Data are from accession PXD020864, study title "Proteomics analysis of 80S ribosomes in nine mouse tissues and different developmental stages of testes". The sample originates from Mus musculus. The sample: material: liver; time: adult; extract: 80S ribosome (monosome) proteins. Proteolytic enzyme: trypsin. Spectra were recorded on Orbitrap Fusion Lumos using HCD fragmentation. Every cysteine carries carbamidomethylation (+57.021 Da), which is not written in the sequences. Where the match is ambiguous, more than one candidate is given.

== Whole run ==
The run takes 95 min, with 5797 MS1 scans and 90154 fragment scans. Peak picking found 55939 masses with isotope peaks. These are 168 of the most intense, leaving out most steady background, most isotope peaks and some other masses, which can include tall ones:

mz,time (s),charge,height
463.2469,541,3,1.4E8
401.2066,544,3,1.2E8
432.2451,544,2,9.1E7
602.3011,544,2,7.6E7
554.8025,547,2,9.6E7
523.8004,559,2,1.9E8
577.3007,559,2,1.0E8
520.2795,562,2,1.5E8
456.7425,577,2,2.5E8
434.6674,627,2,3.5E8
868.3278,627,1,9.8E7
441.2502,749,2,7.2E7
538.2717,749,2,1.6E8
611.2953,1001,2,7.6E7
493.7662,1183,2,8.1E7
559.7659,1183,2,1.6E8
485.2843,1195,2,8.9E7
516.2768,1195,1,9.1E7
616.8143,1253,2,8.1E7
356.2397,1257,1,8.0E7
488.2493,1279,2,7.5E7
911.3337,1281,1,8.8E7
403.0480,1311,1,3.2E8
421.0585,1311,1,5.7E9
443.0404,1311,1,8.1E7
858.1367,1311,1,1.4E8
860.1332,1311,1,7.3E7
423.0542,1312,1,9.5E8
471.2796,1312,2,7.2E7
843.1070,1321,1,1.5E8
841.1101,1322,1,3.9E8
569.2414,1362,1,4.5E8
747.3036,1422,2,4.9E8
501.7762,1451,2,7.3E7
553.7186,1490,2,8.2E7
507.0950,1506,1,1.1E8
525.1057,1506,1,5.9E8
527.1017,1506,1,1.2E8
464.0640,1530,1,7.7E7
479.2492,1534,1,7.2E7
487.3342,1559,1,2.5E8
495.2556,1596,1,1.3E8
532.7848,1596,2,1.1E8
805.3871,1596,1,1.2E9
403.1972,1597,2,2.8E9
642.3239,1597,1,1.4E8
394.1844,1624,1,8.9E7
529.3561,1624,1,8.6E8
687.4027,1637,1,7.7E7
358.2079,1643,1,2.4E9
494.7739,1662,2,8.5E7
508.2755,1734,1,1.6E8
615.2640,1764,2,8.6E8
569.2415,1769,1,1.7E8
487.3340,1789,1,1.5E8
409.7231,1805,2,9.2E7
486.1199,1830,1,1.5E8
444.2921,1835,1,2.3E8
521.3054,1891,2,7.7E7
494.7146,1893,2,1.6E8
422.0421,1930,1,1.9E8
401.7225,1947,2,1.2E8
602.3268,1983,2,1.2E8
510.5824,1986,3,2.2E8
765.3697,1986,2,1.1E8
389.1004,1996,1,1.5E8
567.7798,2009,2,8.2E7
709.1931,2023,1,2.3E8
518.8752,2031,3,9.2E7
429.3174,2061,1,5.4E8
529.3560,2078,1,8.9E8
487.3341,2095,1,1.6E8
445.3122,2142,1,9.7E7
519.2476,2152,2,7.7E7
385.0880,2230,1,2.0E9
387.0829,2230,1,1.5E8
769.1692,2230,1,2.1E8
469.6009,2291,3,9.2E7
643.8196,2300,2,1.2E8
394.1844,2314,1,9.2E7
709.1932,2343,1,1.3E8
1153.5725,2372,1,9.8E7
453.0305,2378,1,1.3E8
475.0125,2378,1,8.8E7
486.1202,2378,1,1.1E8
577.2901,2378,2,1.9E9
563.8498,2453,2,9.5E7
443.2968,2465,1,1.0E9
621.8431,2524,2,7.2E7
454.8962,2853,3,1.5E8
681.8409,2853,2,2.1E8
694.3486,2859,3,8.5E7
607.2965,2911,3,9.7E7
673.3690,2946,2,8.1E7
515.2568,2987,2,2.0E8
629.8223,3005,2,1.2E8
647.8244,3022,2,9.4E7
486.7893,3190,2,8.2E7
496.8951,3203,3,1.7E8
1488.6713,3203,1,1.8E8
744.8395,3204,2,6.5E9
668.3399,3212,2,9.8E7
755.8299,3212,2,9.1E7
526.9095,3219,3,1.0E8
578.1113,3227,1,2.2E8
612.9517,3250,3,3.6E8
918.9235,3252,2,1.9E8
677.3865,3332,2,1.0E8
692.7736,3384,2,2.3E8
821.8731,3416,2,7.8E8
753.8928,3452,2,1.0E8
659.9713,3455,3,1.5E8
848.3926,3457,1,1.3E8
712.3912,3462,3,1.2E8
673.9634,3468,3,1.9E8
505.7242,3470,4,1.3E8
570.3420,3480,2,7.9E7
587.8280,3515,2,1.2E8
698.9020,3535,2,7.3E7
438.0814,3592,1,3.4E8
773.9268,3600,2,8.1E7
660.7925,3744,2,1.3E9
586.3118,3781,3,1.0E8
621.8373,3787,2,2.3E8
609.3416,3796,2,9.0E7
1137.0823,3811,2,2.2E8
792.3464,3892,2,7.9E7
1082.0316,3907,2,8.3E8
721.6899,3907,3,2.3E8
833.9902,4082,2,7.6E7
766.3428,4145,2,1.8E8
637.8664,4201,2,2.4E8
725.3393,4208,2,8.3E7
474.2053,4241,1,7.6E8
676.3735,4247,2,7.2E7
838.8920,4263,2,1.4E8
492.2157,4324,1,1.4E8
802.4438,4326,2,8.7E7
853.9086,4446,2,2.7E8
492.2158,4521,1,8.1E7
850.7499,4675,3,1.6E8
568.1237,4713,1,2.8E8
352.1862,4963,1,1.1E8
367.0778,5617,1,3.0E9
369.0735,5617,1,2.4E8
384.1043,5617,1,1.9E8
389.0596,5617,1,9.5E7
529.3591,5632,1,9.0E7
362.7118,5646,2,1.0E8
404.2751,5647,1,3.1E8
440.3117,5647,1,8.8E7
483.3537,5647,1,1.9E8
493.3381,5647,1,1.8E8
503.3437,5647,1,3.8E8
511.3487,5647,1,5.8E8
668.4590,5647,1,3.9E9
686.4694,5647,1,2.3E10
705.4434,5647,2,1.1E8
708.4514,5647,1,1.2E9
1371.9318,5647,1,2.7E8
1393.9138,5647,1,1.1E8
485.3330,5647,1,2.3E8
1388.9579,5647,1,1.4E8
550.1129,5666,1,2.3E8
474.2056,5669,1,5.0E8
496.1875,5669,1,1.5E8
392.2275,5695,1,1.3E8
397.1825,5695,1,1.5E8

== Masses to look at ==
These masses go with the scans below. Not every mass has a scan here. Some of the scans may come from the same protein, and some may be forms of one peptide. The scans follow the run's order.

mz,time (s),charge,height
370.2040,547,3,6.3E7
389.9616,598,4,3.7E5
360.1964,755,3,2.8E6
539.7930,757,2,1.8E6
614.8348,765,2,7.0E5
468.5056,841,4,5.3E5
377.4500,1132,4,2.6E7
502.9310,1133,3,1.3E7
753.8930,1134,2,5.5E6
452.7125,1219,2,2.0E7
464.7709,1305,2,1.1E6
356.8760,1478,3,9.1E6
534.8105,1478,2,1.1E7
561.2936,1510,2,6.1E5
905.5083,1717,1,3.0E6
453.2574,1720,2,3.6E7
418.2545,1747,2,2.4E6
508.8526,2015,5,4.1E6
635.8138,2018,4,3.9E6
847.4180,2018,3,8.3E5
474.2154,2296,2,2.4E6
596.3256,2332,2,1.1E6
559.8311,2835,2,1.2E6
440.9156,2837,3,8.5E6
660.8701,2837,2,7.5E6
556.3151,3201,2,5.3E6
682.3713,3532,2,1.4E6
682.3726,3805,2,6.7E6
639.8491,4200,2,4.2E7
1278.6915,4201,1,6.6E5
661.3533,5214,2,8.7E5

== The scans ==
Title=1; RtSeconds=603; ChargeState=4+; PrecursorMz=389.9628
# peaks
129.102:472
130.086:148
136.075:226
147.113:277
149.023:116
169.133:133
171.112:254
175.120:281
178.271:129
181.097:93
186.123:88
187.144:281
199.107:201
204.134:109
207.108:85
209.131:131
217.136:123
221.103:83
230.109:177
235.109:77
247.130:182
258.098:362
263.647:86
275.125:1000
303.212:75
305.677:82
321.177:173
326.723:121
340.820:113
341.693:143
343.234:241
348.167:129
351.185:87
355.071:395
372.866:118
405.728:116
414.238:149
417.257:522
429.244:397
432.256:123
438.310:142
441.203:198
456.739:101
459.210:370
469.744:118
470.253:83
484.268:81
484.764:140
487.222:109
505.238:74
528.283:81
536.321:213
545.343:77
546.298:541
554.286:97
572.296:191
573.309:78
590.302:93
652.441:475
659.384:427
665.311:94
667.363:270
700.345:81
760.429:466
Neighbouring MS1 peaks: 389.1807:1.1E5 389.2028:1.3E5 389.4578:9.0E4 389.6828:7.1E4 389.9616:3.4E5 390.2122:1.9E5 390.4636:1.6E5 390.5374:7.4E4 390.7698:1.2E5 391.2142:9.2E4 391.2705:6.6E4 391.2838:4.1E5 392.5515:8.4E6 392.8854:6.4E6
Assignments: 175.120 (y1 +R) | 303.212 (y2 +K) | 417.257 (y4 +GG) | 209.131 (y4²⁺) | 546.298 (y5 +E) | 659.384 (y6 +L) | 760.429 (y7 +T) | 429.244 (y8²⁺ +P) | 275.125 (b2 +HH) | 459.210 (b4 +PS) | 230.109 (b4²⁺) | 572.296 (b5 +I) | 700.345 (b6 +Q) | 528.283 (y5-H2O) | 484.268 (y9-H2O²⁺) | 484.764 (y9-NH3²⁺) | 441.203 (b4-H2O) | 221.103 (b4-H2O²⁺) | 554.286 (b5-H2O) | 590.302 (b11-H2O²⁺) | 247.130 (a2) | 171.112 (PT-CO internal) | 181.097 (PT-H2O internal) | 186.123 (GK internal) | 199.107 (PT internal)
Sequence: HHPSIQPTLEGGKR, confident, 99%
From: Electron transfer flavoprotein-ubiquinone oxidoreductase, mitochondrial (Etfdh, Q921G7)

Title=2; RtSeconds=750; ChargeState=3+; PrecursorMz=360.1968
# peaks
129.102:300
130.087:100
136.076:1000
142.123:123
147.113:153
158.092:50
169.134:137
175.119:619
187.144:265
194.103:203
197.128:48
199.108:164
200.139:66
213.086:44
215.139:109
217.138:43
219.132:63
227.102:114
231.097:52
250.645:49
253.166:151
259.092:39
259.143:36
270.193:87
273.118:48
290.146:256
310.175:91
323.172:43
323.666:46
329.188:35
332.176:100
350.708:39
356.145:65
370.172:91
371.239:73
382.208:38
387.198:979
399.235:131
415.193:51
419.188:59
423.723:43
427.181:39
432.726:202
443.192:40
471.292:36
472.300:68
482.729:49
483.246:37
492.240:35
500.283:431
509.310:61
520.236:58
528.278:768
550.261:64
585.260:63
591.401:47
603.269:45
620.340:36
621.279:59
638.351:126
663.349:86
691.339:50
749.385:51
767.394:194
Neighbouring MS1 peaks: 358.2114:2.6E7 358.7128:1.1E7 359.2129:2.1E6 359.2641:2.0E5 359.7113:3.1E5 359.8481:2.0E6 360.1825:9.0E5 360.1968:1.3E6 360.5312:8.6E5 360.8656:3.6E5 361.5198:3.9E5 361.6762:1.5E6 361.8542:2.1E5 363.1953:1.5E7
Assignments: 147.113 (y1 +K) | 310.175 (y2 +Y) | 509.310 (y4 +AK) | 638.351 (y5 +E) | 767.394 (y6 +E) | 432.726 (y7²⁺ +P) | 483.246 (y8²⁺ +T) | 215.139 (b2 +IT) | 129.102 (y1-H2O) | 130.087 (y1-NH3) | 620.340 (y5-H2O) | 749.385 (y6-H2O) | 423.723 (y7-H2O²⁺) | 197.128 (b2-H2O) | 187.144 (a2) | 356.145 (PEE internal) | 427.181 (PEEA internal) | 136.076 (immonium Y)
Sequence: ITPEEAKYK, confident, 99%
From: Small ribosomal subunit protein eS4 (Rps4x, P62702)

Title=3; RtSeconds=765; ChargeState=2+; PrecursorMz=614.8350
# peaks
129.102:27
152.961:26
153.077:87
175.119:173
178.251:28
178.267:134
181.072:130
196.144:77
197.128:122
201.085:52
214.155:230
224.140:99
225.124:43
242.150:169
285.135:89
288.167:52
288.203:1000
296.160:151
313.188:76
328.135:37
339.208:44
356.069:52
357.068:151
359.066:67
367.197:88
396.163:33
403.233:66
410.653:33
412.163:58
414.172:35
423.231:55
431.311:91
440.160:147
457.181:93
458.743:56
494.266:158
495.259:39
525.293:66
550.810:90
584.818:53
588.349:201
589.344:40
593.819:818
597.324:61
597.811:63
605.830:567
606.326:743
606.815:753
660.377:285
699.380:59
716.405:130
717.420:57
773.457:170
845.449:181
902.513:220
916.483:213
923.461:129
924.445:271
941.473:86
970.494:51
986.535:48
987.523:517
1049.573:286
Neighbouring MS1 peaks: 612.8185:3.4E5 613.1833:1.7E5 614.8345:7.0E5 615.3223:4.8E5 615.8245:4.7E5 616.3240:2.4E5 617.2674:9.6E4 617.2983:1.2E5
Assignments: 175.119 (y1 +R) | 288.203 (y2 +I) | 403.233 (y3 +D) | 588.349 (y5 +GK) | 716.405 (y6 +Q) | 845.449 (y7 +E) | 423.231 (y7²⁺) | 916.483 (y8 +A) | 458.743 (y8²⁺) | 987.523 (y9 +A) | 494.266 (y9²⁺) | 550.810 (y10²⁺ +L) | 242.150 (b2 +QL) | 313.188 (b3 +A) | 941.473 (b9) | 699.380 (y6-NH3) | 970.494 (y9-NH3) | 224.140 (b2-H2O) | 225.124 (b2-NH3) | 296.160 (b3-NH3) | 367.197 (b4-NH3) | 495.259 (b5-H2O) | 923.461 (b9-H2O) | 924.445 (b9-NH3) | 214.155 (a2) | 605.830 (precursor-H2O²⁺) | 606.326 (precursor-NH3²⁺) | 201.085 (AE internal)
Sequence: QLAAEQGKDIR, confident, 99%
From: Electron transfer flavoprotein-ubiquinone oxidoreductase, mitochondrial (Etfdh, Q921G7)

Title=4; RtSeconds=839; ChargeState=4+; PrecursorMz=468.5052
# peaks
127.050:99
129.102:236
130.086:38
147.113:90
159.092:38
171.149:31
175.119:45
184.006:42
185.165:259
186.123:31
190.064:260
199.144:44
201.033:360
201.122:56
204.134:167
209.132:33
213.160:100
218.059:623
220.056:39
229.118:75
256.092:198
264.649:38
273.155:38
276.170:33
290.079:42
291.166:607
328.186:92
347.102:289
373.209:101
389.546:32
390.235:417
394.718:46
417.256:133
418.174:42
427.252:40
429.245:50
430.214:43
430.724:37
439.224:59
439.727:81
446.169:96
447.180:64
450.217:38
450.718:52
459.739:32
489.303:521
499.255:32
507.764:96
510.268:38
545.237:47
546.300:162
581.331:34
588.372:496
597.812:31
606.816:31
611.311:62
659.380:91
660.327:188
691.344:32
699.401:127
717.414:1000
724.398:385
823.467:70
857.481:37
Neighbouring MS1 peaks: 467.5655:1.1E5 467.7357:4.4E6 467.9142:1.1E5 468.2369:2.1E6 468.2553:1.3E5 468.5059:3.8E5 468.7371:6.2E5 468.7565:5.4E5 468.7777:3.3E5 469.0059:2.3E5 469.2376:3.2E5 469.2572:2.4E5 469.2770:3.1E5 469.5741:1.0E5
Relative to scan 1, the neutral mass is about 314.17 Da heavier. Shared peaks include scan 1's y1, y4, y4²⁺, y5, y6 and y8²⁺.
Assignments: 175.119 (y1 +R) | 417.256 (y4 +GGK) | 209.132 (y4²⁺) | 546.300 (y5 +E) | 659.380 (y6 +L) | 857.481 (y8 +PT) | 429.245 (y8²⁺) | 507.764 (b8²⁺) | 606.816 (b10²⁺ +PT) | 264.649 (y5-H2O²⁺) | 499.255 (b8-NH3²⁺) | 597.812 (b10-H2O²⁺) | 159.092 (immonium W)
Sequence: WKHHPSIQPTLEGGKR, probable, 90%
From: Electron transfer flavoprotein-ubiquinone oxidoreductase, mitochondrial (Etfdh, Q921G7)
Probable co-eluting peptide: GCEVVVSGK (2+, m/z 467.74): 147.113 (y1) | 204.134 (y2) | 218.059 (b2) | 291.166 (y3) | 347.102 (b3) | 390.235 (y4) | 446.169 (b4) | 489.303 (y5) | 545.237 (b5) | 588.372 (y6) | 717.414 (y7)

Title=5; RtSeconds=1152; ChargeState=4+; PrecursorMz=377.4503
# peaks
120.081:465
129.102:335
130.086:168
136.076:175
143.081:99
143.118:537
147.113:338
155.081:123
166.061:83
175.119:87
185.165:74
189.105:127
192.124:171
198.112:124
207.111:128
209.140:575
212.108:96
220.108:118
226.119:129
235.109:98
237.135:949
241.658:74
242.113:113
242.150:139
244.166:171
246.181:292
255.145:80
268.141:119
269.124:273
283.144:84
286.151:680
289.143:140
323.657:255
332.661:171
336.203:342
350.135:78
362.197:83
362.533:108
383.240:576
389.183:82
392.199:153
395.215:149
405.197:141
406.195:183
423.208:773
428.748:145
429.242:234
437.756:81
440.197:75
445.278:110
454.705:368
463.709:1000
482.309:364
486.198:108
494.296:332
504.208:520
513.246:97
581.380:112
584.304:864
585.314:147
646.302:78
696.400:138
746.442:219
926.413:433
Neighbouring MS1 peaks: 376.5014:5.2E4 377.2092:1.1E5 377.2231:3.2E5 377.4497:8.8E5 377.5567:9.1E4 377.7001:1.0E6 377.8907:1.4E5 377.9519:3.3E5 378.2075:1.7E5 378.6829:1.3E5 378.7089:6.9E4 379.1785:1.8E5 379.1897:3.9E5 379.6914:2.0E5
Assignments: 147.113 (y1 +K) | 246.181 (y2 +V) | 383.240 (y3 +H) | 192.124 (y3²⁺) | 482.309 (y4 +V) | 241.658 (y4²⁺) | 581.380 (y5 +V) | 696.400 (y6 +D) | 362.197 (y10³⁺) | 286.151 (b2 +ER) | 423.208 (b3 +H) | 212.108 (b3²⁺) | 289.143 (b5²⁺ +PG) | 332.661 (b6²⁺ +S) | 406.195 (b7²⁺ +F) | 926.413 (b8 +D) | 463.709 (b8²⁺) | 513.246 (b9²⁺ +V) | 129.102 (y1-H2O) | 130.086 (y1-NH3) | 268.141 (b2-H2O) | 269.124 (b2-NH3) | 405.197 (b3-H2O) | 646.302 (b6-H2O) | 323.657 (b6-H2O²⁺) | 454.705 (b8-H2O²⁺) | 395.215 (a3) | 155.081 (PG internal) | 207.111 (SF-CO internal) | 209.140 (VH-CO internal) | 235.109 (SF internal) | 237.135 (VH internal) | 242.113 (PGS internal) | 336.203 (VVH internal) | 350.135 (SFD internal) | 389.183 (PGSF internal) | 504.208 (PGSFD internal) | 120.081 (immonium F) | 362.533 (y10³⁺ isotope)
Sequence: ERHPGSFDVVHVK, confident, 99%
From: Small ribosomal subunit protein eS4 (Rps4x, P62702)

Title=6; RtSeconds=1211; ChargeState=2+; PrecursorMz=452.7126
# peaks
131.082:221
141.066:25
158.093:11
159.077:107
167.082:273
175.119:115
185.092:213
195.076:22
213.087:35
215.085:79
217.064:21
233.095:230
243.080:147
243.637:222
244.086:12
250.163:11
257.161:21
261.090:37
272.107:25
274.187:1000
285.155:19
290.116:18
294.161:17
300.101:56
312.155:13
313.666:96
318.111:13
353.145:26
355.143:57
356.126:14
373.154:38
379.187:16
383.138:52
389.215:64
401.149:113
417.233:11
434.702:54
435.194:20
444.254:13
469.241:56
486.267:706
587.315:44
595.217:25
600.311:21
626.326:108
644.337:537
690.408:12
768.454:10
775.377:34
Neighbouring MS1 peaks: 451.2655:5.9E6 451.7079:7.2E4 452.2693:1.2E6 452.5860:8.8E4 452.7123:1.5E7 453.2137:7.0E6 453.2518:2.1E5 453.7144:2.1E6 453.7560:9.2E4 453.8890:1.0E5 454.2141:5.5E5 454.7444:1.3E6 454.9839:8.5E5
Assignments: 175.119 (y1 +R) | 274.187 (y2 +V) | 389.215 (y3 +D) | 486.267 (y4 +P) | 243.637 (y4²⁺) | 587.315 (y5 +T) | 294.161 (y5²⁺) | 644.337 (y6 +G) | 775.377 (y7 +M) | 261.090 (b2 +EM) | 318.111 (b3 +G) | 158.093 (y1-NH3) | 257.161 (y2-NH3) | 469.241 (y4-NH3) | 285.155 (y5-H2O²⁺) | 626.326 (y6-H2O) | 313.666 (y6-H2O²⁺) | 379.187 (y7-H2O²⁺) | 243.080 (b2-H2O) | 300.101 (b3-H2O) | 401.149 (b4-H2O) | 233.095 (a2) | 290.116 (a3) | 131.082 (GT-CO internal) | 141.066 (GT-H2O internal) | 159.077 (GT internal) | 185.092 (PD-CO internal) | 213.087 (PD internal) | 312.155 (PDV internal)
Sequence: EMGTPDVR, confident, 99%
From: Large ribosomal subunit protein eL31 (Rpl31, P62900)

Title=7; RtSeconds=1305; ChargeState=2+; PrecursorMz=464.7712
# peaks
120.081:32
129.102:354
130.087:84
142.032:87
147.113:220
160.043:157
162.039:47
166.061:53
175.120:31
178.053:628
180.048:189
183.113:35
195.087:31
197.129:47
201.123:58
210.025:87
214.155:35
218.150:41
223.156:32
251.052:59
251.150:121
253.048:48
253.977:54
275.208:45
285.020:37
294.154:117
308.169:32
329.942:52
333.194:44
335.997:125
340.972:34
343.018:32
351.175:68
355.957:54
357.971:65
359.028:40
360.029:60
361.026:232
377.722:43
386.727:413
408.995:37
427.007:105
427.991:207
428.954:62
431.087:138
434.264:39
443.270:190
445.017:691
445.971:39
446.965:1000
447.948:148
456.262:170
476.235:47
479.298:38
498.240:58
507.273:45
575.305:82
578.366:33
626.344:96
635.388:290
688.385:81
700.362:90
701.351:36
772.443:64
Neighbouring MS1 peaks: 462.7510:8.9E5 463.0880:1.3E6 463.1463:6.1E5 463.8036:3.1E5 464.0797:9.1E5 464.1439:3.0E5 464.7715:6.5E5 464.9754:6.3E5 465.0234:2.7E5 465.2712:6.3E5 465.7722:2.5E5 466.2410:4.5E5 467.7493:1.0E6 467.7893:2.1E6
Assignments: 147.113 (y1 +K) | 275.208 (y2 +K) | 479.298 (y4 +GF) | 578.366 (y5 +V) | 635.388 (y6 +G) | 772.443 (y7 +H) | 386.727 (y7²⁺) | 294.154 (b2 +[Carbamyl]-IH) | 351.175 (b3 +G) | 507.273 (b5 +VG) | 130.087 (y1-NH3) | 129.102 (a1) | 456.262 (precursor-NH3²⁺) | 333.194 (GFK internal) | 120.081 (immonium F)
Sequence: [Carbamyl]-IHGVGFKK, probable, 90%
From: Large ribosomal subunit protein eL31 (Rpl31, P62900)

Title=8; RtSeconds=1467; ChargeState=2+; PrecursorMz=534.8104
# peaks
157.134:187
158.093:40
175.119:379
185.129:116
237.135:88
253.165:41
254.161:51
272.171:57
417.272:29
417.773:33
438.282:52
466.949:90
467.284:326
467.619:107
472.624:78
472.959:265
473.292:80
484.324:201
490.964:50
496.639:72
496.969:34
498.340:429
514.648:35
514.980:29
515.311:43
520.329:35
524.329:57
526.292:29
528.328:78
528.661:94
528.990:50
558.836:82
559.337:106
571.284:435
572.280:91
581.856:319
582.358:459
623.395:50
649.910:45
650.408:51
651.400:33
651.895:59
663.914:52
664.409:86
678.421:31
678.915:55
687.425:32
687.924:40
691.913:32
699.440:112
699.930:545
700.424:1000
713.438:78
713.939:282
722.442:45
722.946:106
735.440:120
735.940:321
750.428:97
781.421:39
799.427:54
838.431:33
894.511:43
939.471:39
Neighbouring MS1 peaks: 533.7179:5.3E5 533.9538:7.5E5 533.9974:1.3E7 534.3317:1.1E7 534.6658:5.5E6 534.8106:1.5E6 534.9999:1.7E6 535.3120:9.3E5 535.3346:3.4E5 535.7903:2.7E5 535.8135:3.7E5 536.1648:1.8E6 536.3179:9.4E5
Assignments: 175.119 (y1 +R) | 498.340 (y4 +PIL) | 799.427 (y7 +DAD) | 571.284 (b5) | 781.421 (b7 +PI) | 894.511 (b8 +L) | 158.093 (y1-NH3) | 253.165 (b2-NH3)
Sequence: LRDADPILR, confident, 99%
From: Carbamoyl-phosphate synthase [ammonia], mitochondrial (Cps1, Q8C196)

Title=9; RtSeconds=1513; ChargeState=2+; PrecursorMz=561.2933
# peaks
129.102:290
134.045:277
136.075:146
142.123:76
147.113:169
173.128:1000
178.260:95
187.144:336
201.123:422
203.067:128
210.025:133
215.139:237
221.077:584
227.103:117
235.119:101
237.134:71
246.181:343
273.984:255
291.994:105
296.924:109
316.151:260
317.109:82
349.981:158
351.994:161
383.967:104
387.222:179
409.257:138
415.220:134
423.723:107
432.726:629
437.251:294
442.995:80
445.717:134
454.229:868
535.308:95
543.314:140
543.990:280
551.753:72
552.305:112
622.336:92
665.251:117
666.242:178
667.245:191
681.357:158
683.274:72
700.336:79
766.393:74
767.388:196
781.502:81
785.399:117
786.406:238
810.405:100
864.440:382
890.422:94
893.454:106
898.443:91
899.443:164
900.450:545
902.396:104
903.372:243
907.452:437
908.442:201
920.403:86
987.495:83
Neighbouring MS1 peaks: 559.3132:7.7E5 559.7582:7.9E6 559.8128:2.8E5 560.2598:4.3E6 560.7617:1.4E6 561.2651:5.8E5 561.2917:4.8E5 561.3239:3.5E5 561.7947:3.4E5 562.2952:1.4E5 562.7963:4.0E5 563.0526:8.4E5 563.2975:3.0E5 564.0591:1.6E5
Compared with scan 2, this peptide measures about 43.00 Da heavier. Shared peaks include scan 2's b2 and y1. Moved by the same mass, divided by the ion's charge: that scan's y5 to 681.357, y6 to 810.405, y7²⁺ to 454.229.
Assignments: 147.113 (y1 +K) | 681.357 (y5) | 810.405 (y6 +E) | 907.452 (y7 +P) | 454.229 (y7²⁺) | 215.139 (b2 +IT) | 129.102 (y1-H2O) | 890.422 (y7-NH3) | 445.717 (y7-NH3²⁺) | 187.144 (a2) | 136.075 (immonium Y)
Sequence: ITPEEAK[Carbamyl]YK, probable, 90%
From: Small ribosomal subunit protein eS4 (Rps4x, P62702)

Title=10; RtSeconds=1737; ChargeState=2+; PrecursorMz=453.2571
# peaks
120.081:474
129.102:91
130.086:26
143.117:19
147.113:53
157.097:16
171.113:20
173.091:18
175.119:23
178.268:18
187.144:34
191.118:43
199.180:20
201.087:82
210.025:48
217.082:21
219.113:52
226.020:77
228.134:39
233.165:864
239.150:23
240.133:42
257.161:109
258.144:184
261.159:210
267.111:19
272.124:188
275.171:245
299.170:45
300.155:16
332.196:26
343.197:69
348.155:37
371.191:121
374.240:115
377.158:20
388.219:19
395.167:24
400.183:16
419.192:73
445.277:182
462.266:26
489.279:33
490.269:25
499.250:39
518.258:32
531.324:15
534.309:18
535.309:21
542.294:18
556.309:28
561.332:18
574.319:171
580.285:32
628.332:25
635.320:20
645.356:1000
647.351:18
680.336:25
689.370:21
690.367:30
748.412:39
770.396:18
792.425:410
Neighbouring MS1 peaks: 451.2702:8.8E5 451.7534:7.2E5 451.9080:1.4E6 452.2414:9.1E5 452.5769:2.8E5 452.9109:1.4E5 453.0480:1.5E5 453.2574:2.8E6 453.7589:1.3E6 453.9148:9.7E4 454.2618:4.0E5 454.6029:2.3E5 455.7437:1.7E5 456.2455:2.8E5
Assignments: 147.113 (y1 +K) | 275.171 (y2 +Q) | 374.240 (y3 +V) | 445.277 (y4 +A) | 574.319 (y5 +E) | 645.356 (y6 +A) | 792.425 (y7 +F) | 261.159 (b2 +LF) | 332.196 (b3 +A) | 129.102 (y1-H2O) | 130.086 (y1-NH3) | 257.161 (y2-H2O) | 258.144 (y2-NH3) | 556.309 (y5-H2O) | 628.332 (y6-NH3) | 233.165 (a2) | 143.117 (AV-CO internal) | 171.113 (AV internal) | 173.091 (AE-CO internal) | 191.118 (FA-CO internal) | 201.087 (AE internal) | 219.113 (FA internal) | 228.134 (VQ internal) | 272.124 (AEA internal) | 299.170 (AVQ internal) | 300.155 (EAV internal) | 348.155 (FAE internal) | 371.191 (AEAV internal) | 419.192 (FAEA internal) | 120.081 (immonium F)
Sequence: LFAEAVQK, confident, 99%
From: Carbamoyl-phosphate synthase [ammonia], mitochondrial (Cps1, Q8C196)

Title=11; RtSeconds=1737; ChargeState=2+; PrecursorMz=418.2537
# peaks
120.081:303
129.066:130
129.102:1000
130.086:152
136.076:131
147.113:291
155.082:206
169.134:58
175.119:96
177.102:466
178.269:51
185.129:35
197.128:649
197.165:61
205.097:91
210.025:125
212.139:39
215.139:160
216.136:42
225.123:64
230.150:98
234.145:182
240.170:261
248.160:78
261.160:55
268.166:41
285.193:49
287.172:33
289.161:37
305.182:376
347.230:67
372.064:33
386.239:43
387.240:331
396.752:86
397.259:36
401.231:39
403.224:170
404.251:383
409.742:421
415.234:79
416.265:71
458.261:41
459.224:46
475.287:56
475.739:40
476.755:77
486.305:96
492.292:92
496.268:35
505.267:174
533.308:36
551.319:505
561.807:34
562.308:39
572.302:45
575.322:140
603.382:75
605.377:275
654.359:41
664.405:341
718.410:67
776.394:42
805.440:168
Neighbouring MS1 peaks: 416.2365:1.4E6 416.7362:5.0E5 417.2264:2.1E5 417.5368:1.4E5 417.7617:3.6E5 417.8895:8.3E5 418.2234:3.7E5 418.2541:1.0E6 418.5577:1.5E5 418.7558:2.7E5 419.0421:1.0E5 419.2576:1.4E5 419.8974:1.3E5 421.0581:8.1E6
Assignments: 147.113 (y1 +K) | 248.160 (y2 +T) | 305.182 (y3 +G) | 404.251 (y4 +V) | 551.319 (y5 +F) | 664.405 (y6 +I) | 285.193 (b2 +K[Carbamyl]I) | 129.102 (y1-H2O) | 130.086 (y1-NH3) | 230.150 (y2-H2O) | 287.172 (y3-H2O) | 386.239 (y4-H2O) | 533.308 (y5-H2O) | 268.166 (b2-NH3) | 415.234 (b3-NH3) | 409.742 (precursor-NH3²⁺) | 120.081 (immonium F)
Sequence: K[Carbamyl]IFVGTK, possible, 60%; else [Carbamyl]-KIFVGTK, unlikely, 30%
From: Small ribosomal subunit protein eS4 (Rps4x, P62702)

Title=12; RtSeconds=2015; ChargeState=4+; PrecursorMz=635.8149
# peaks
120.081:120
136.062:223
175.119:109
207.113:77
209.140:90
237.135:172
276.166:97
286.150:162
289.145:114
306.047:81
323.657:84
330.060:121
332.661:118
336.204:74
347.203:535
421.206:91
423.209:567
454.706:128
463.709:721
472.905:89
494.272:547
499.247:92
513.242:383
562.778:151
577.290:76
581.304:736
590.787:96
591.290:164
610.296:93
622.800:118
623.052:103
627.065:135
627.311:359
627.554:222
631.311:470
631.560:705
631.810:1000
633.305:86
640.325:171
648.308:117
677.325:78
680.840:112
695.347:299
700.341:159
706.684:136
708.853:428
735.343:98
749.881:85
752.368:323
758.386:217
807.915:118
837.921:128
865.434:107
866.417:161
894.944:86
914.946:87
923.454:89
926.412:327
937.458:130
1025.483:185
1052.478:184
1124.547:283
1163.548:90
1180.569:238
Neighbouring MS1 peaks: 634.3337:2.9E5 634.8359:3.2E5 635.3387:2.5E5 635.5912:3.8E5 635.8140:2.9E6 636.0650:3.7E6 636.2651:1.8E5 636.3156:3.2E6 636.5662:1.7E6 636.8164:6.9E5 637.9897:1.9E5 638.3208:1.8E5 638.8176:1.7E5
Compared with scan 5, the neutral mass is about 1033.46 Da heavier. Recurring here: scan 5's b2, b3, b5²⁺, b6²⁺, b8, b8²⁺ and b9²⁺. Shifted by that mass, divided by the ion's charge: scan 5's y1 to 1180.569 (y11 here), y3²⁺ to 708.853 (y13²⁺ here), y4²⁺ to 758.386 (y14²⁺ here), y10³⁺ to 706.684 (y20³⁺ here).
Assignments: 175.119 (y1 +R) | 276.166 (y2 +T) | 347.203 (y3 +A) | 494.272 (y4 +F) | 581.304 (y5 +S) | 695.347 (y6 +N) | 752.368 (y7 +G) | 866.417 (y8 +N) | 1052.478 (y10 +DA) | 1180.569 (y11 +K) | 590.787 (y11²⁺) | 640.325 (y12²⁺ +V) | 708.853 (y13²⁺ +H) | 472.905 (y13³⁺) | 758.386 (y14²⁺ +V) | 807.915 (y15²⁺ +V) | 865.434 (y16²⁺ +D) | 706.684 (y20³⁺) | 286.150 (b2 +ER) | 423.209 (b3 +H) | 577.290 (b5 +PG) | 289.145 (b5²⁺) | 332.661 (b6²⁺ +S) | 926.412 (b8 +FD) | 463.709 (b8²⁺) | 1025.483 (b9 +V) | 513.242 (b9²⁺) | 1124.547 (b10 +V) | 562.778 (b10²⁺) | 631.311 (b11²⁺ +H) | 421.206 (b11³⁺) | 680.840 (b12²⁺ +V) | 837.921 (b15²⁺ +KDA) | 894.944 (b16²⁺ +N) | 923.454 (b17²⁺ +G) | 735.343 (y7-NH3) | 1163.548 (y11-NH3) | 631.810 (y12-NH3²⁺) | 700.341 (y13-NH3²⁺) | 323.657 (b6-H2O²⁺) | 454.706 (b8-H2O²⁺) | 622.800 (b11-NH3²⁺) | 914.946 (b17-NH3²⁺) | 631.560 (precursor-NH3⁴⁺) | 209.140 (VH-CO internal) | 237.135 (VH internal) | 336.204 (VVH internal) | 120.081 (immonium F)
Sequence: ERHPGSFDVVHVKDANGNSFATR, confident, 98%
From: Small ribosomal subunit protein eS4 (Rps4x, P62702)

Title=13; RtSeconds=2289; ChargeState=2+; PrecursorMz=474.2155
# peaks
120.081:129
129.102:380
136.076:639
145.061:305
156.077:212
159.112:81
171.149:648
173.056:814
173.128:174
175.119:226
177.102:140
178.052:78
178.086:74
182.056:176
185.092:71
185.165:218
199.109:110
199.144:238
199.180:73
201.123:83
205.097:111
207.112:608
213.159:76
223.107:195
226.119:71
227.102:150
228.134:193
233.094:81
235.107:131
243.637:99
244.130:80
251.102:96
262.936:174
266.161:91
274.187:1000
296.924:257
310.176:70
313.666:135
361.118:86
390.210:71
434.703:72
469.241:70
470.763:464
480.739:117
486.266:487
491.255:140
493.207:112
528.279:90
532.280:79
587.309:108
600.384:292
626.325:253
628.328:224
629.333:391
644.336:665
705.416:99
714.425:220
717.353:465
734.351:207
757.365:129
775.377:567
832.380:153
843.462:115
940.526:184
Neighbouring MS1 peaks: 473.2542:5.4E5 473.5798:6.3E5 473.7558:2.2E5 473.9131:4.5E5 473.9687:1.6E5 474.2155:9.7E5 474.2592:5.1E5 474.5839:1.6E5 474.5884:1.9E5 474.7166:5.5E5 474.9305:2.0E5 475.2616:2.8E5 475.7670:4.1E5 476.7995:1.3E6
Against scan 6, this peptide measures about 43.01 Da heavier. Recurring here: scan 6's y1, y2, y4, y4²⁺, y5, y6 and y7. Shifted by that mass: that scan's b3 to 361.118.
Assignments: 175.119 (y1 +R) | 274.187 (y2 +V) | 486.266 (y4 +PD) | 243.637 (y4²⁺) | 587.309 (y5 +T) | 644.336 (y6 +G) | 775.377 (y7 +M) | 173.056 (b1 +[Carbamyl]-E) | 361.118 (b3 +MG) | 469.241 (y4-NH3) | 626.325 (y6-H2O) | 313.666 (y6-H2O²⁺) | 757.365 (y7-H2O) | 145.061 (a1)
Sequence: [Carbamyl]-EMGTPDVR, probable, 90%
From: Large ribosomal subunit protein eL31 (Rpl31, P62900)

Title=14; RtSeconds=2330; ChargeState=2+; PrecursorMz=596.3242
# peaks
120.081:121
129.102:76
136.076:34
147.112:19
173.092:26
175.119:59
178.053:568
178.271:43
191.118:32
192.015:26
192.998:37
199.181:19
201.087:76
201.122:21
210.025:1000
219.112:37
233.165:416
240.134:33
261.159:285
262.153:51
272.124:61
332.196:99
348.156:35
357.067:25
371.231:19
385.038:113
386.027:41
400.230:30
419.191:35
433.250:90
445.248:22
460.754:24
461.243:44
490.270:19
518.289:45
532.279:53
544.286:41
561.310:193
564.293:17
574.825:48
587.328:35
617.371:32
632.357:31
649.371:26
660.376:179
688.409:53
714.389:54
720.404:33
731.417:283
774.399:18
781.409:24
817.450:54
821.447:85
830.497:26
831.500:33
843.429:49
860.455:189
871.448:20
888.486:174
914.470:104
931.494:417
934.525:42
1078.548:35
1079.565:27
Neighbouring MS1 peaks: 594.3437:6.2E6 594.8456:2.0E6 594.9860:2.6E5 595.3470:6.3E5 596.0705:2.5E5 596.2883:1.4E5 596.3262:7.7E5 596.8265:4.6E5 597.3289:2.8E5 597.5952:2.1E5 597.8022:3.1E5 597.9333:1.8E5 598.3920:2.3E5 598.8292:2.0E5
Relative to scan 10, this peptide measures about 286.13 Da heavier. Shared peaks include that scan's b2 and b3. Moved by the same mass: scan 10's y1 to 433.250 (y3 here), y2 to 561.310 (y4 here), y3 to 660.376 (y5 here), y4 to 731.417 (y6 here), y5 to 860.455 (y7 here).
Assignments: 175.119 (y1 +R) | 262.153 (y2 +S) | 433.250 (y3 +K[Carbamyl]) | 561.310 (y4 +Q) | 660.376 (y5 +V) | 731.417 (y6 +A) | 860.455 (y7 +E) | 931.494 (y8 +A) | 1078.548 (y9 +F) | 261.159 (b2 +LF) | 332.196 (b3 +A) | 461.243 (b4 +E) | 532.279 (b5 +A) | 544.286 (y4-NH3) | 714.389 (y6-NH3) | 843.429 (y7-NH3) | 914.470 (y8-NH3) | 233.165 (a2) | 587.328 (precursor-H2O²⁺) | 173.092 (AE-CO internal) | 191.118 (FA-CO internal) | 201.087 (AE internal) | 219.112 (FA internal) | 272.124 (AEA internal) | 348.156 (FAE internal) | 419.191 (FAEA internal) | 120.081 (immonium F)
Sequence: LFAEAVQK[Carbamyl]SR, probable, 90%
From: Carbamoyl-phosphate synthase [ammonia], mitochondrial (Cps1, Q8C196)

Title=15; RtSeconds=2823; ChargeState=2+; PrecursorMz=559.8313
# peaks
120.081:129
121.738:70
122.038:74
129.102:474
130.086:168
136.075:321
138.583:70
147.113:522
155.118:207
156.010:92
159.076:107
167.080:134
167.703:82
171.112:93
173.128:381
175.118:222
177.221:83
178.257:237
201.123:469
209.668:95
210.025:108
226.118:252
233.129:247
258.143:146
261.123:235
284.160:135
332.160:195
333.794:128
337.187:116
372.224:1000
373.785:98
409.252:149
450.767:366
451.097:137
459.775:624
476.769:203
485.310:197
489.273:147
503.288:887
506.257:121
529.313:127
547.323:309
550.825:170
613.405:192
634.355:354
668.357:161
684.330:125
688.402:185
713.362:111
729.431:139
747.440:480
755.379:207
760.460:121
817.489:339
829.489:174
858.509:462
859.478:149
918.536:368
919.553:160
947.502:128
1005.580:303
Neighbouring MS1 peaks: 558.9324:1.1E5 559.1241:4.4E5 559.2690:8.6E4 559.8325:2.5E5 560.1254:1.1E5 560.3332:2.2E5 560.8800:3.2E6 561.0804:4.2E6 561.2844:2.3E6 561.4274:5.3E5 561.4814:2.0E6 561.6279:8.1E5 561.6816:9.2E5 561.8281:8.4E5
Assignments: 147.113 (y1 +K) | 372.224 (y3 +PQ) | 485.310 (y4 +I) | 613.405 (y5 +K) | 760.460 (y6 +F) | 817.489 (y7 +G) | 409.252 (y7²⁺) | 918.536 (y8 +T) | 459.775 (y8²⁺) | 1005.580 (y9 +S) | 503.288 (y9²⁺) | 201.123 (b2 +LS) | 506.257 (b5 +TGF) | 634.355 (b6 +K) | 747.440 (b7 +I) | 129.102 (y1-H2O) | 130.086 (y1-NH3) | 258.143 (y2-NH3) | 450.767 (y8-H2O²⁺) | 284.160 (b3-H2O) | 729.431 (b7-H2O) | 173.128 (a2) | 550.825 (precursor-H2O²⁺) | 159.076 (TG internal) | 226.118 (PQ internal) | 120.081 (immonium F)
Sequence: LSTGFKIPQK, confident, 99%
From: Carbamoyl-phosphate synthase [ammonia], mitochondrial (Cps1, Q8C196)

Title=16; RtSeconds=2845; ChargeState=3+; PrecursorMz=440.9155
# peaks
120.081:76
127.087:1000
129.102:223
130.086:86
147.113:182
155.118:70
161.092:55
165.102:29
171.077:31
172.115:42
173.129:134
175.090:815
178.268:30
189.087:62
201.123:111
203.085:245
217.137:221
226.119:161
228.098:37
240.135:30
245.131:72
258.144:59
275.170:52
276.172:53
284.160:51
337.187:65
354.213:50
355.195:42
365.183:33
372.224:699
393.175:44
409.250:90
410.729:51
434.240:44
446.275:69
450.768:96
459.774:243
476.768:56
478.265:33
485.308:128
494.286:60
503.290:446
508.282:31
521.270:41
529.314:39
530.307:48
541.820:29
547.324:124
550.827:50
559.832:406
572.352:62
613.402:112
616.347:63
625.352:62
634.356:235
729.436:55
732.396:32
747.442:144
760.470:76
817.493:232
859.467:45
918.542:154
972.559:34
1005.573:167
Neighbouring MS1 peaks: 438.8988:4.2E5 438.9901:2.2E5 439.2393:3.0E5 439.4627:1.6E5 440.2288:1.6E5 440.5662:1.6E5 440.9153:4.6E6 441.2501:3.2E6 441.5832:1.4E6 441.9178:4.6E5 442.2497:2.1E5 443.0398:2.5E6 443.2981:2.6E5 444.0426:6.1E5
Compared with scan 15, this peptide measures about 202.08 Da heavier. The two peak together, so the shorter may have broken off the longer in the ion source. Recurring here: that scan's y5, y6, y7, y7²⁺, y8, y8²⁺, y9 and y9²⁺.
Assignments: 147.113 (y1 +K) | 275.170 (y2 +Q) | 372.224 (y3 +P) | 485.308 (y4 +I) | 613.402 (y5 +K) | 760.470 (y6 +F) | 817.493 (y7 +G) | 409.250 (y7²⁺) | 918.542 (y8 +T) | 459.774 (y8²⁺) | 1005.573 (y9 +S) | 503.290 (y9²⁺) | 559.832 (y10²⁺ +L) | 625.352 (y11²⁺ +M) | 203.085 (b2 +AM) | 129.102 (y1-H2O) | 130.086 (y1-NH3) | 258.144 (y2-NH3) | 354.213 (y3-H2O) | 355.195 (y3-NH3) | 450.768 (y8-H2O²⁺) | 494.286 (y9-H2O²⁺) | 550.827 (y10-H2O²⁺) | 616.347 (y11-H2O²⁺) | 175.090 (a2) | 161.092 (ST-CO internal) | 171.077 (ST-H2O internal) | 173.129 (LS-CO internal) | 189.087 (ST internal) | 201.123 (LS internal) | 217.137 (ML-CO internal) | 226.119 (PQ internal) | 245.131 (ML internal) | 276.172 (FK internal) | 393.175 (STGF internal) | 434.240 (TGFK internal) | 446.275 (GFKI internal) | 120.081 (immonium F)
Sequence: AMLSTGFKIPQK, confident, 99%
From: Carbamoyl-phosphate synthase [ammonia], mitochondrial (Cps1, Q8C196)

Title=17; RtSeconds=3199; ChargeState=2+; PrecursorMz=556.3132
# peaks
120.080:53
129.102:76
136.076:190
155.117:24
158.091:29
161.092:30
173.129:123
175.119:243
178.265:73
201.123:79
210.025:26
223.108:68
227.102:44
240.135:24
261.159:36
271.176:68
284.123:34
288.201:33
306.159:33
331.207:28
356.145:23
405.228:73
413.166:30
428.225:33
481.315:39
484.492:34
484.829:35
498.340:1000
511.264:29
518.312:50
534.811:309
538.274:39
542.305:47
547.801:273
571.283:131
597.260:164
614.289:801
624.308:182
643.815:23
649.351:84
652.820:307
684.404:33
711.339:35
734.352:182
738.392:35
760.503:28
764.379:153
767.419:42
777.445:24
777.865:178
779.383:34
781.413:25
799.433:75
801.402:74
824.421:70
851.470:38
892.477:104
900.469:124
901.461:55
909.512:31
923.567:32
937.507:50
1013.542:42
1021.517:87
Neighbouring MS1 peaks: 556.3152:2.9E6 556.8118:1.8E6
Compared with scan 8, the neutral mass is about 43.01 Da heavier. The peaks in common include that scan's y1, y4 and y7. Moved by the same mass: that scan's b5 to 614.289, b7 to 824.421, b8 to 937.507.
Assignments: 175.119 (y1 +R) | 288.201 (y2 +L) | 498.340 (y4 +PI) | 684.404 (y6 +AD) | 799.433 (y7 +D) | 428.225 (b3 +[Carbamyl]-LRD) | 614.289 (b5 +AD) | 711.339 (b6 +P) | 824.421 (b7 +I) | 937.507 (b8 +L) | 158.091 (y1-NH3) | 271.176 (y2-NH3) | 481.315 (y4-NH3) | 781.413 (y7-H2O) | 597.260 (b5-NH3) | 129.102 (a1) | 909.512 (a8) | 547.801 (precursor-NH3²⁺) | 284.123 (ADP internal)
Sequence: [Carbamyl]-LRDADPILR, likely, 70%
From: Carbamoyl-phosphate synthase [ammonia], mitochondrial (Cps1, Q8C196), if the peptide is right

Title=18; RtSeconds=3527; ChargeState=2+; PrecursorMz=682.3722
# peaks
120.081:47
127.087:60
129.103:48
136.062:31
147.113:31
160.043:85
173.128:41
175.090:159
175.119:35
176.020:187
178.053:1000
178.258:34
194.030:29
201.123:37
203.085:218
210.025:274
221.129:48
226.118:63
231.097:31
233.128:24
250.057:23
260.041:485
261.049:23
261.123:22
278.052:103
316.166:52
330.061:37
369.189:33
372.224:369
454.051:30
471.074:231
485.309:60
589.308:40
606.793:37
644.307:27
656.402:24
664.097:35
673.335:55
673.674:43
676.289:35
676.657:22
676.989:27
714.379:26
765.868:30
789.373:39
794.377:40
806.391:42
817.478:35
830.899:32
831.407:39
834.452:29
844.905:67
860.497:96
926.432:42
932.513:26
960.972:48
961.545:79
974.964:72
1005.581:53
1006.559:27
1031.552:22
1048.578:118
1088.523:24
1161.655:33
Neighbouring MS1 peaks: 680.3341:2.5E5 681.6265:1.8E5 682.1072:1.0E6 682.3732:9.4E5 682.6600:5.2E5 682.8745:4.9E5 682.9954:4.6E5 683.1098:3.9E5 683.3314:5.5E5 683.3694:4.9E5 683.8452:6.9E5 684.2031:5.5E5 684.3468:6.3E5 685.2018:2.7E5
Against scan 16, this peptide measures about 43.01 Da heavier. The peaks in common include that scan's b2, y1, y3 and y4. Moved by the same mass: that scan's y5 to 656.402, y7 to 860.497, y8 to 961.545, y9 to 1048.578.
Assignments: 147.113 (y1 +K) | 372.224 (y3 +PQ) | 485.309 (y4 +I) | 656.402 (y5 +K[Carbamyl]) | 860.497 (y7 +GF) | 961.545 (y8 +T) | 1048.578 (y9 +S) | 1161.655 (y10 +L) | 203.085 (b2 +AM) | 316.166 (b3 +L) | 129.103 (y1-H2O) | 1031.552 (y9-NH3) | 175.090 (a2) | 120.081 (immonium F)
Sequence: AMLSTGFK[Carbamyl]IPQK, probable, 90%
From: Carbamoyl-phosphate synthase [ammonia], mitochondrial (Cps1, Q8C196)

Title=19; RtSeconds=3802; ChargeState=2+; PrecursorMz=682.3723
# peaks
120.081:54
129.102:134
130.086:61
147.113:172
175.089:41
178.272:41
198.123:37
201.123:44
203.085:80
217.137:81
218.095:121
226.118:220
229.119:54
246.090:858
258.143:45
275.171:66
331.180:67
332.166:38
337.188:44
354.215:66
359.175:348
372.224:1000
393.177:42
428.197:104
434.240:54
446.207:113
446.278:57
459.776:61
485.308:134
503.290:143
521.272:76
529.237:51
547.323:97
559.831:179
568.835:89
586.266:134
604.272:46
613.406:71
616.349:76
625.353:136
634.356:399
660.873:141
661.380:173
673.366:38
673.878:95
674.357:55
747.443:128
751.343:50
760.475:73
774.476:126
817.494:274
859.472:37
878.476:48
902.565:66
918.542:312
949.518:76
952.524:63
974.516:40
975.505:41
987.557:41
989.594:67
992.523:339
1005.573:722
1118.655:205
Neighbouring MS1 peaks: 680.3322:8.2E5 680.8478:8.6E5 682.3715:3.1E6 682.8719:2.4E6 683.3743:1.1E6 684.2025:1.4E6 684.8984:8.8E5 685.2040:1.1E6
Same precursor as scan 18, but 5 min later. A modification may sit on another residue here, which would move the fragments between the two sites. Recurring here: scan 18's y1, y3 and y4.
Assignments: 147.113 (y1 +K) | 275.171 (y2 +Q) | 372.224 (y3 +P) | 485.308 (y4 +I) | 613.406 (y5 +K) | 760.475 (y6 +F) | 817.494 (y7 +G) | 918.542 (y8 +T) | 459.776 (y8²⁺) | 1005.573 (y9 +S) | 503.290 (y9²⁺) | 1118.655 (y10 +L) | 559.831 (y10²⁺) | 625.353 (y11²⁺ +M) | 246.090 (b2 +[Carbamyl]-AM) | 359.175 (b3 +L) | 446.207 (b4 +S) | 604.272 (b6 +TG) | 751.343 (b7 +F) | 992.523 (b9 +KI) | 129.102 (y1-H2O) | 130.086 (y1-NH3) | 258.143 (y2-NH3) | 354.215 (y3-H2O) | 987.557 (y9-H2O) | 616.349 (y11-H2O²⁺) | 428.197 (b4-H2O) | 586.266 (b6-H2O) | 974.516 (b9-H2O) | 975.505 (b9-NH3) | 218.095 (a2) | 331.180 (a3) | 673.366 (precursor-H2O²⁺) | 198.123 (PQ-CO internal) | 201.123 (LS internal) | 226.118 (PQ internal) | 332.166 (MLS internal) | 393.177 (STGF internal) | 434.240 (TGFK internal) | 446.278 (GFKI internal) | 120.081 (immonium F)
Sequence: [Carbamyl]-AMLSTGFKIPQK, probable, 90%
From: Carbamoyl-phosphate synthase [ammonia], mitochondrial (Cps1, Q8C196)

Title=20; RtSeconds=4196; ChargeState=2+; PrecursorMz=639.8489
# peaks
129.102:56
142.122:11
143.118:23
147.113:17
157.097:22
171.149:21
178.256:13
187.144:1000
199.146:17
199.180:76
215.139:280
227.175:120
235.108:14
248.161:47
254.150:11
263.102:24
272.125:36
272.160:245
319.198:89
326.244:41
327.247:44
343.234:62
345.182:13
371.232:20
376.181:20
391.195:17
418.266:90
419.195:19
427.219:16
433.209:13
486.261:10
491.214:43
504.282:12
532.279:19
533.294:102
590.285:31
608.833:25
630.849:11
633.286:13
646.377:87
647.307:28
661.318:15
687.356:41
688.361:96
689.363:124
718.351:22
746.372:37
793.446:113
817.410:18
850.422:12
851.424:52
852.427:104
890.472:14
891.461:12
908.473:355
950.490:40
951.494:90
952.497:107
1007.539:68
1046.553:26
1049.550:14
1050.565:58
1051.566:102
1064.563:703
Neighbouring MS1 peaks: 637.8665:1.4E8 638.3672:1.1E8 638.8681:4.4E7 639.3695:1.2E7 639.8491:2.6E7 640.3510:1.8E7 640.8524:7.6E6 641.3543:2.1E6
Assignments: 147.113 (y1 +K) | 248.161 (y2 +T) | 319.198 (y3 +A) | 418.266 (y4 +V) | 533.294 (y5 +D) | 646.377 (y6 +I) | 793.446 (y7 +F) | 908.473 (y8 +D) | 1007.539 (y9 +V) | 1064.563 (y10 +G) | 215.139 (b2 +TL) | 272.160 (b3 +G) | 371.232 (b4 +V) | 486.261 (b5 +D) | 129.102 (y1-H2O) | 1046.553 (y10-H2O) | 254.150 (b3-H2O) | 187.144 (a2) | 343.234 (a4) | 630.849 (precursor-H2O²⁺) | 157.097 (GV internal) | 235.108 (DF-CO internal) | 263.102 (DF internal) | 272.125 (GVD internal) | 419.195 (GVDF internal) | 491.214 (DFID internal)
Sequence: TLGVDFIDVATK, confident, 99%
From: Carbamoyl-phosphate synthase [ammonia], mitochondrial (Cps1, Q8C196)

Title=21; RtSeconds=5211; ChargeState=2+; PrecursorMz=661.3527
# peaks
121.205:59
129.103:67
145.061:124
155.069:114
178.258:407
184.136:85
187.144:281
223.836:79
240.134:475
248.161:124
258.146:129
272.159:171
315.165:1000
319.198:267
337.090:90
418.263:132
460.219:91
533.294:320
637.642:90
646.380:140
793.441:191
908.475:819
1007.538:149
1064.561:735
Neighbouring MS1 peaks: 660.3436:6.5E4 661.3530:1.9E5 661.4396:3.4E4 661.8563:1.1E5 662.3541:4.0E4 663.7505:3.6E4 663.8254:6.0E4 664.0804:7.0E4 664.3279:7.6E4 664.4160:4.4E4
Against scan 20, this peptide measures about 43.01 Da heavier. Shared peaks include that scan's y3, y4, y5, y6, y7, y8, y9 and y10. Shifted by that mass: that scan's b2 to 258.146, b3 to 315.165.
Assignments: 248.161 (y2 +TK) | 319.198 (y3 +A) | 418.263 (y4 +V) | 533.294 (y5 +D) | 646.380 (y6 +I) | 793.441 (y7 +F) | 908.475 (y8 +D) | 1007.538 (y9 +V) | 1064.561 (y10 +G) | 145.061 (b1 +[Carbamyl]-T) | 258.146 (b2 +L) | 315.165 (b3 +G) | 129.103 (y1-H2O) | 240.134 (b2-H2O) | 272.159 (VAT internal)
Sequence: [Carbamyl]-TLGVDFIDVATK, probable, 90%
From: Carbamoyl-phosphate synthase [ammonia], mitochondrial (Cps1, Q8C196)

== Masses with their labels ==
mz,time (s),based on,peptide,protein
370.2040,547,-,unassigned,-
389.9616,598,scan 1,HHPSIQPTLEGGKR,Etfdh
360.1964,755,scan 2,ITPEEAKYK,Rps4x
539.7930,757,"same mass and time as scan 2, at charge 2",ITPEEAKYK,Rps4x
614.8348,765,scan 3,QLAAEQGKDIR,Etfdh
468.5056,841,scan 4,WKHHPSIQPTLEGGKR,Etfdh
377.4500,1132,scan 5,ERHPGSFDVVHVK,Rps4x
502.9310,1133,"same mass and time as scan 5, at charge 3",ERHPGSFDVVHVK,Rps4x
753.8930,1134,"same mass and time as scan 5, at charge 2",ERHPGSFDVVHVK,Rps4x
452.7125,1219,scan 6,EMGTPDVR,Rpl31
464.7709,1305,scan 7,[Carbamyl]-IHGVGFKK,Rpl31
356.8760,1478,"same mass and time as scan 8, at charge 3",LRDADPILR,Cps1
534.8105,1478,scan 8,LRDADPILR,Cps1
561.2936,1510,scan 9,ITPEEAK[Carbamyl]YK,Rps4x
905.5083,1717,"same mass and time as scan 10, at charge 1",LFAEAVQK,Cps1
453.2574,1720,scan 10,LFAEAVQK,Cps1
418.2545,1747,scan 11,K[Carbamyl]IFVGTK (site uncertain),Rps4x
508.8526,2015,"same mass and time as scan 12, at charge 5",ERHPGSFDVVHVKDANGNSFATR,Rps4x
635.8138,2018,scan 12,ERHPGSFDVVHVKDANGNSFATR,Rps4x
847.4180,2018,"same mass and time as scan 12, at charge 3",ERHPGSFDVVHVKDANGNSFATR,Rps4x
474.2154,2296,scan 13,[Carbamyl]-EMGTPDVR,Rpl31
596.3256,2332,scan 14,LFAEAVQK[Carbamyl]SR,Cps1
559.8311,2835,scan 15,LSTGFKIPQK,Cps1
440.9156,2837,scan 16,AMLSTGFKIPQK,Cps1
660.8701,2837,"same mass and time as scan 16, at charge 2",AMLSTGFKIPQK,Cps1
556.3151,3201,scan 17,[Carbamyl]-LRDADPILR (uncertain),"Cps1, if the peptide is right"
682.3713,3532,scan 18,AMLSTGFK[Carbamyl]IPQK,Cps1
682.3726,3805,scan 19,[Carbamyl]-AMLSTGFKIPQK,Cps1
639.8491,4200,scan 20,TLGVDFIDVATK,Cps1
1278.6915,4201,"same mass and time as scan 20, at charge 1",TLGVDFIDVATK,Cps1
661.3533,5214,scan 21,[Carbamyl]-TLGVDFIDVATK,Cps1

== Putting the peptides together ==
- Scans 1, 3 and 4: 3 peptides of Electron transfer flavoprotein-ubiquinone oxidoreductase, mitochondrial (Etfdh, Q921G7). These scans cover residues 88-98 and 342-357 of its 616 residues.
- Scans 2, 5, 9, 11 and 12: 4 peptides of Small ribosomal subunit protein eS4 (Rps4x, P62702). These scans cover residues 114-122, 128-134 and 199-221 of its 263 residues.
- Scans 6, 7 and 13: 2 peptides of Large ribosomal subunit protein eL31 (Rpl31, P62900). These scans cover residues 33-40 and 56-63 of its 125 residues.
- Scans 8, 10, 14, 15, 16, 18, 19, 20 and 21: 6 peptides of Carbamoyl-phosphate synthase [ammonia], mitochondrial (Cps1, Q8C196). These scans cover residues 1270-1281, 1318-1326, 1349-1360 and 1472-1481 of its 1500 residues. Scan 17 may belong here too.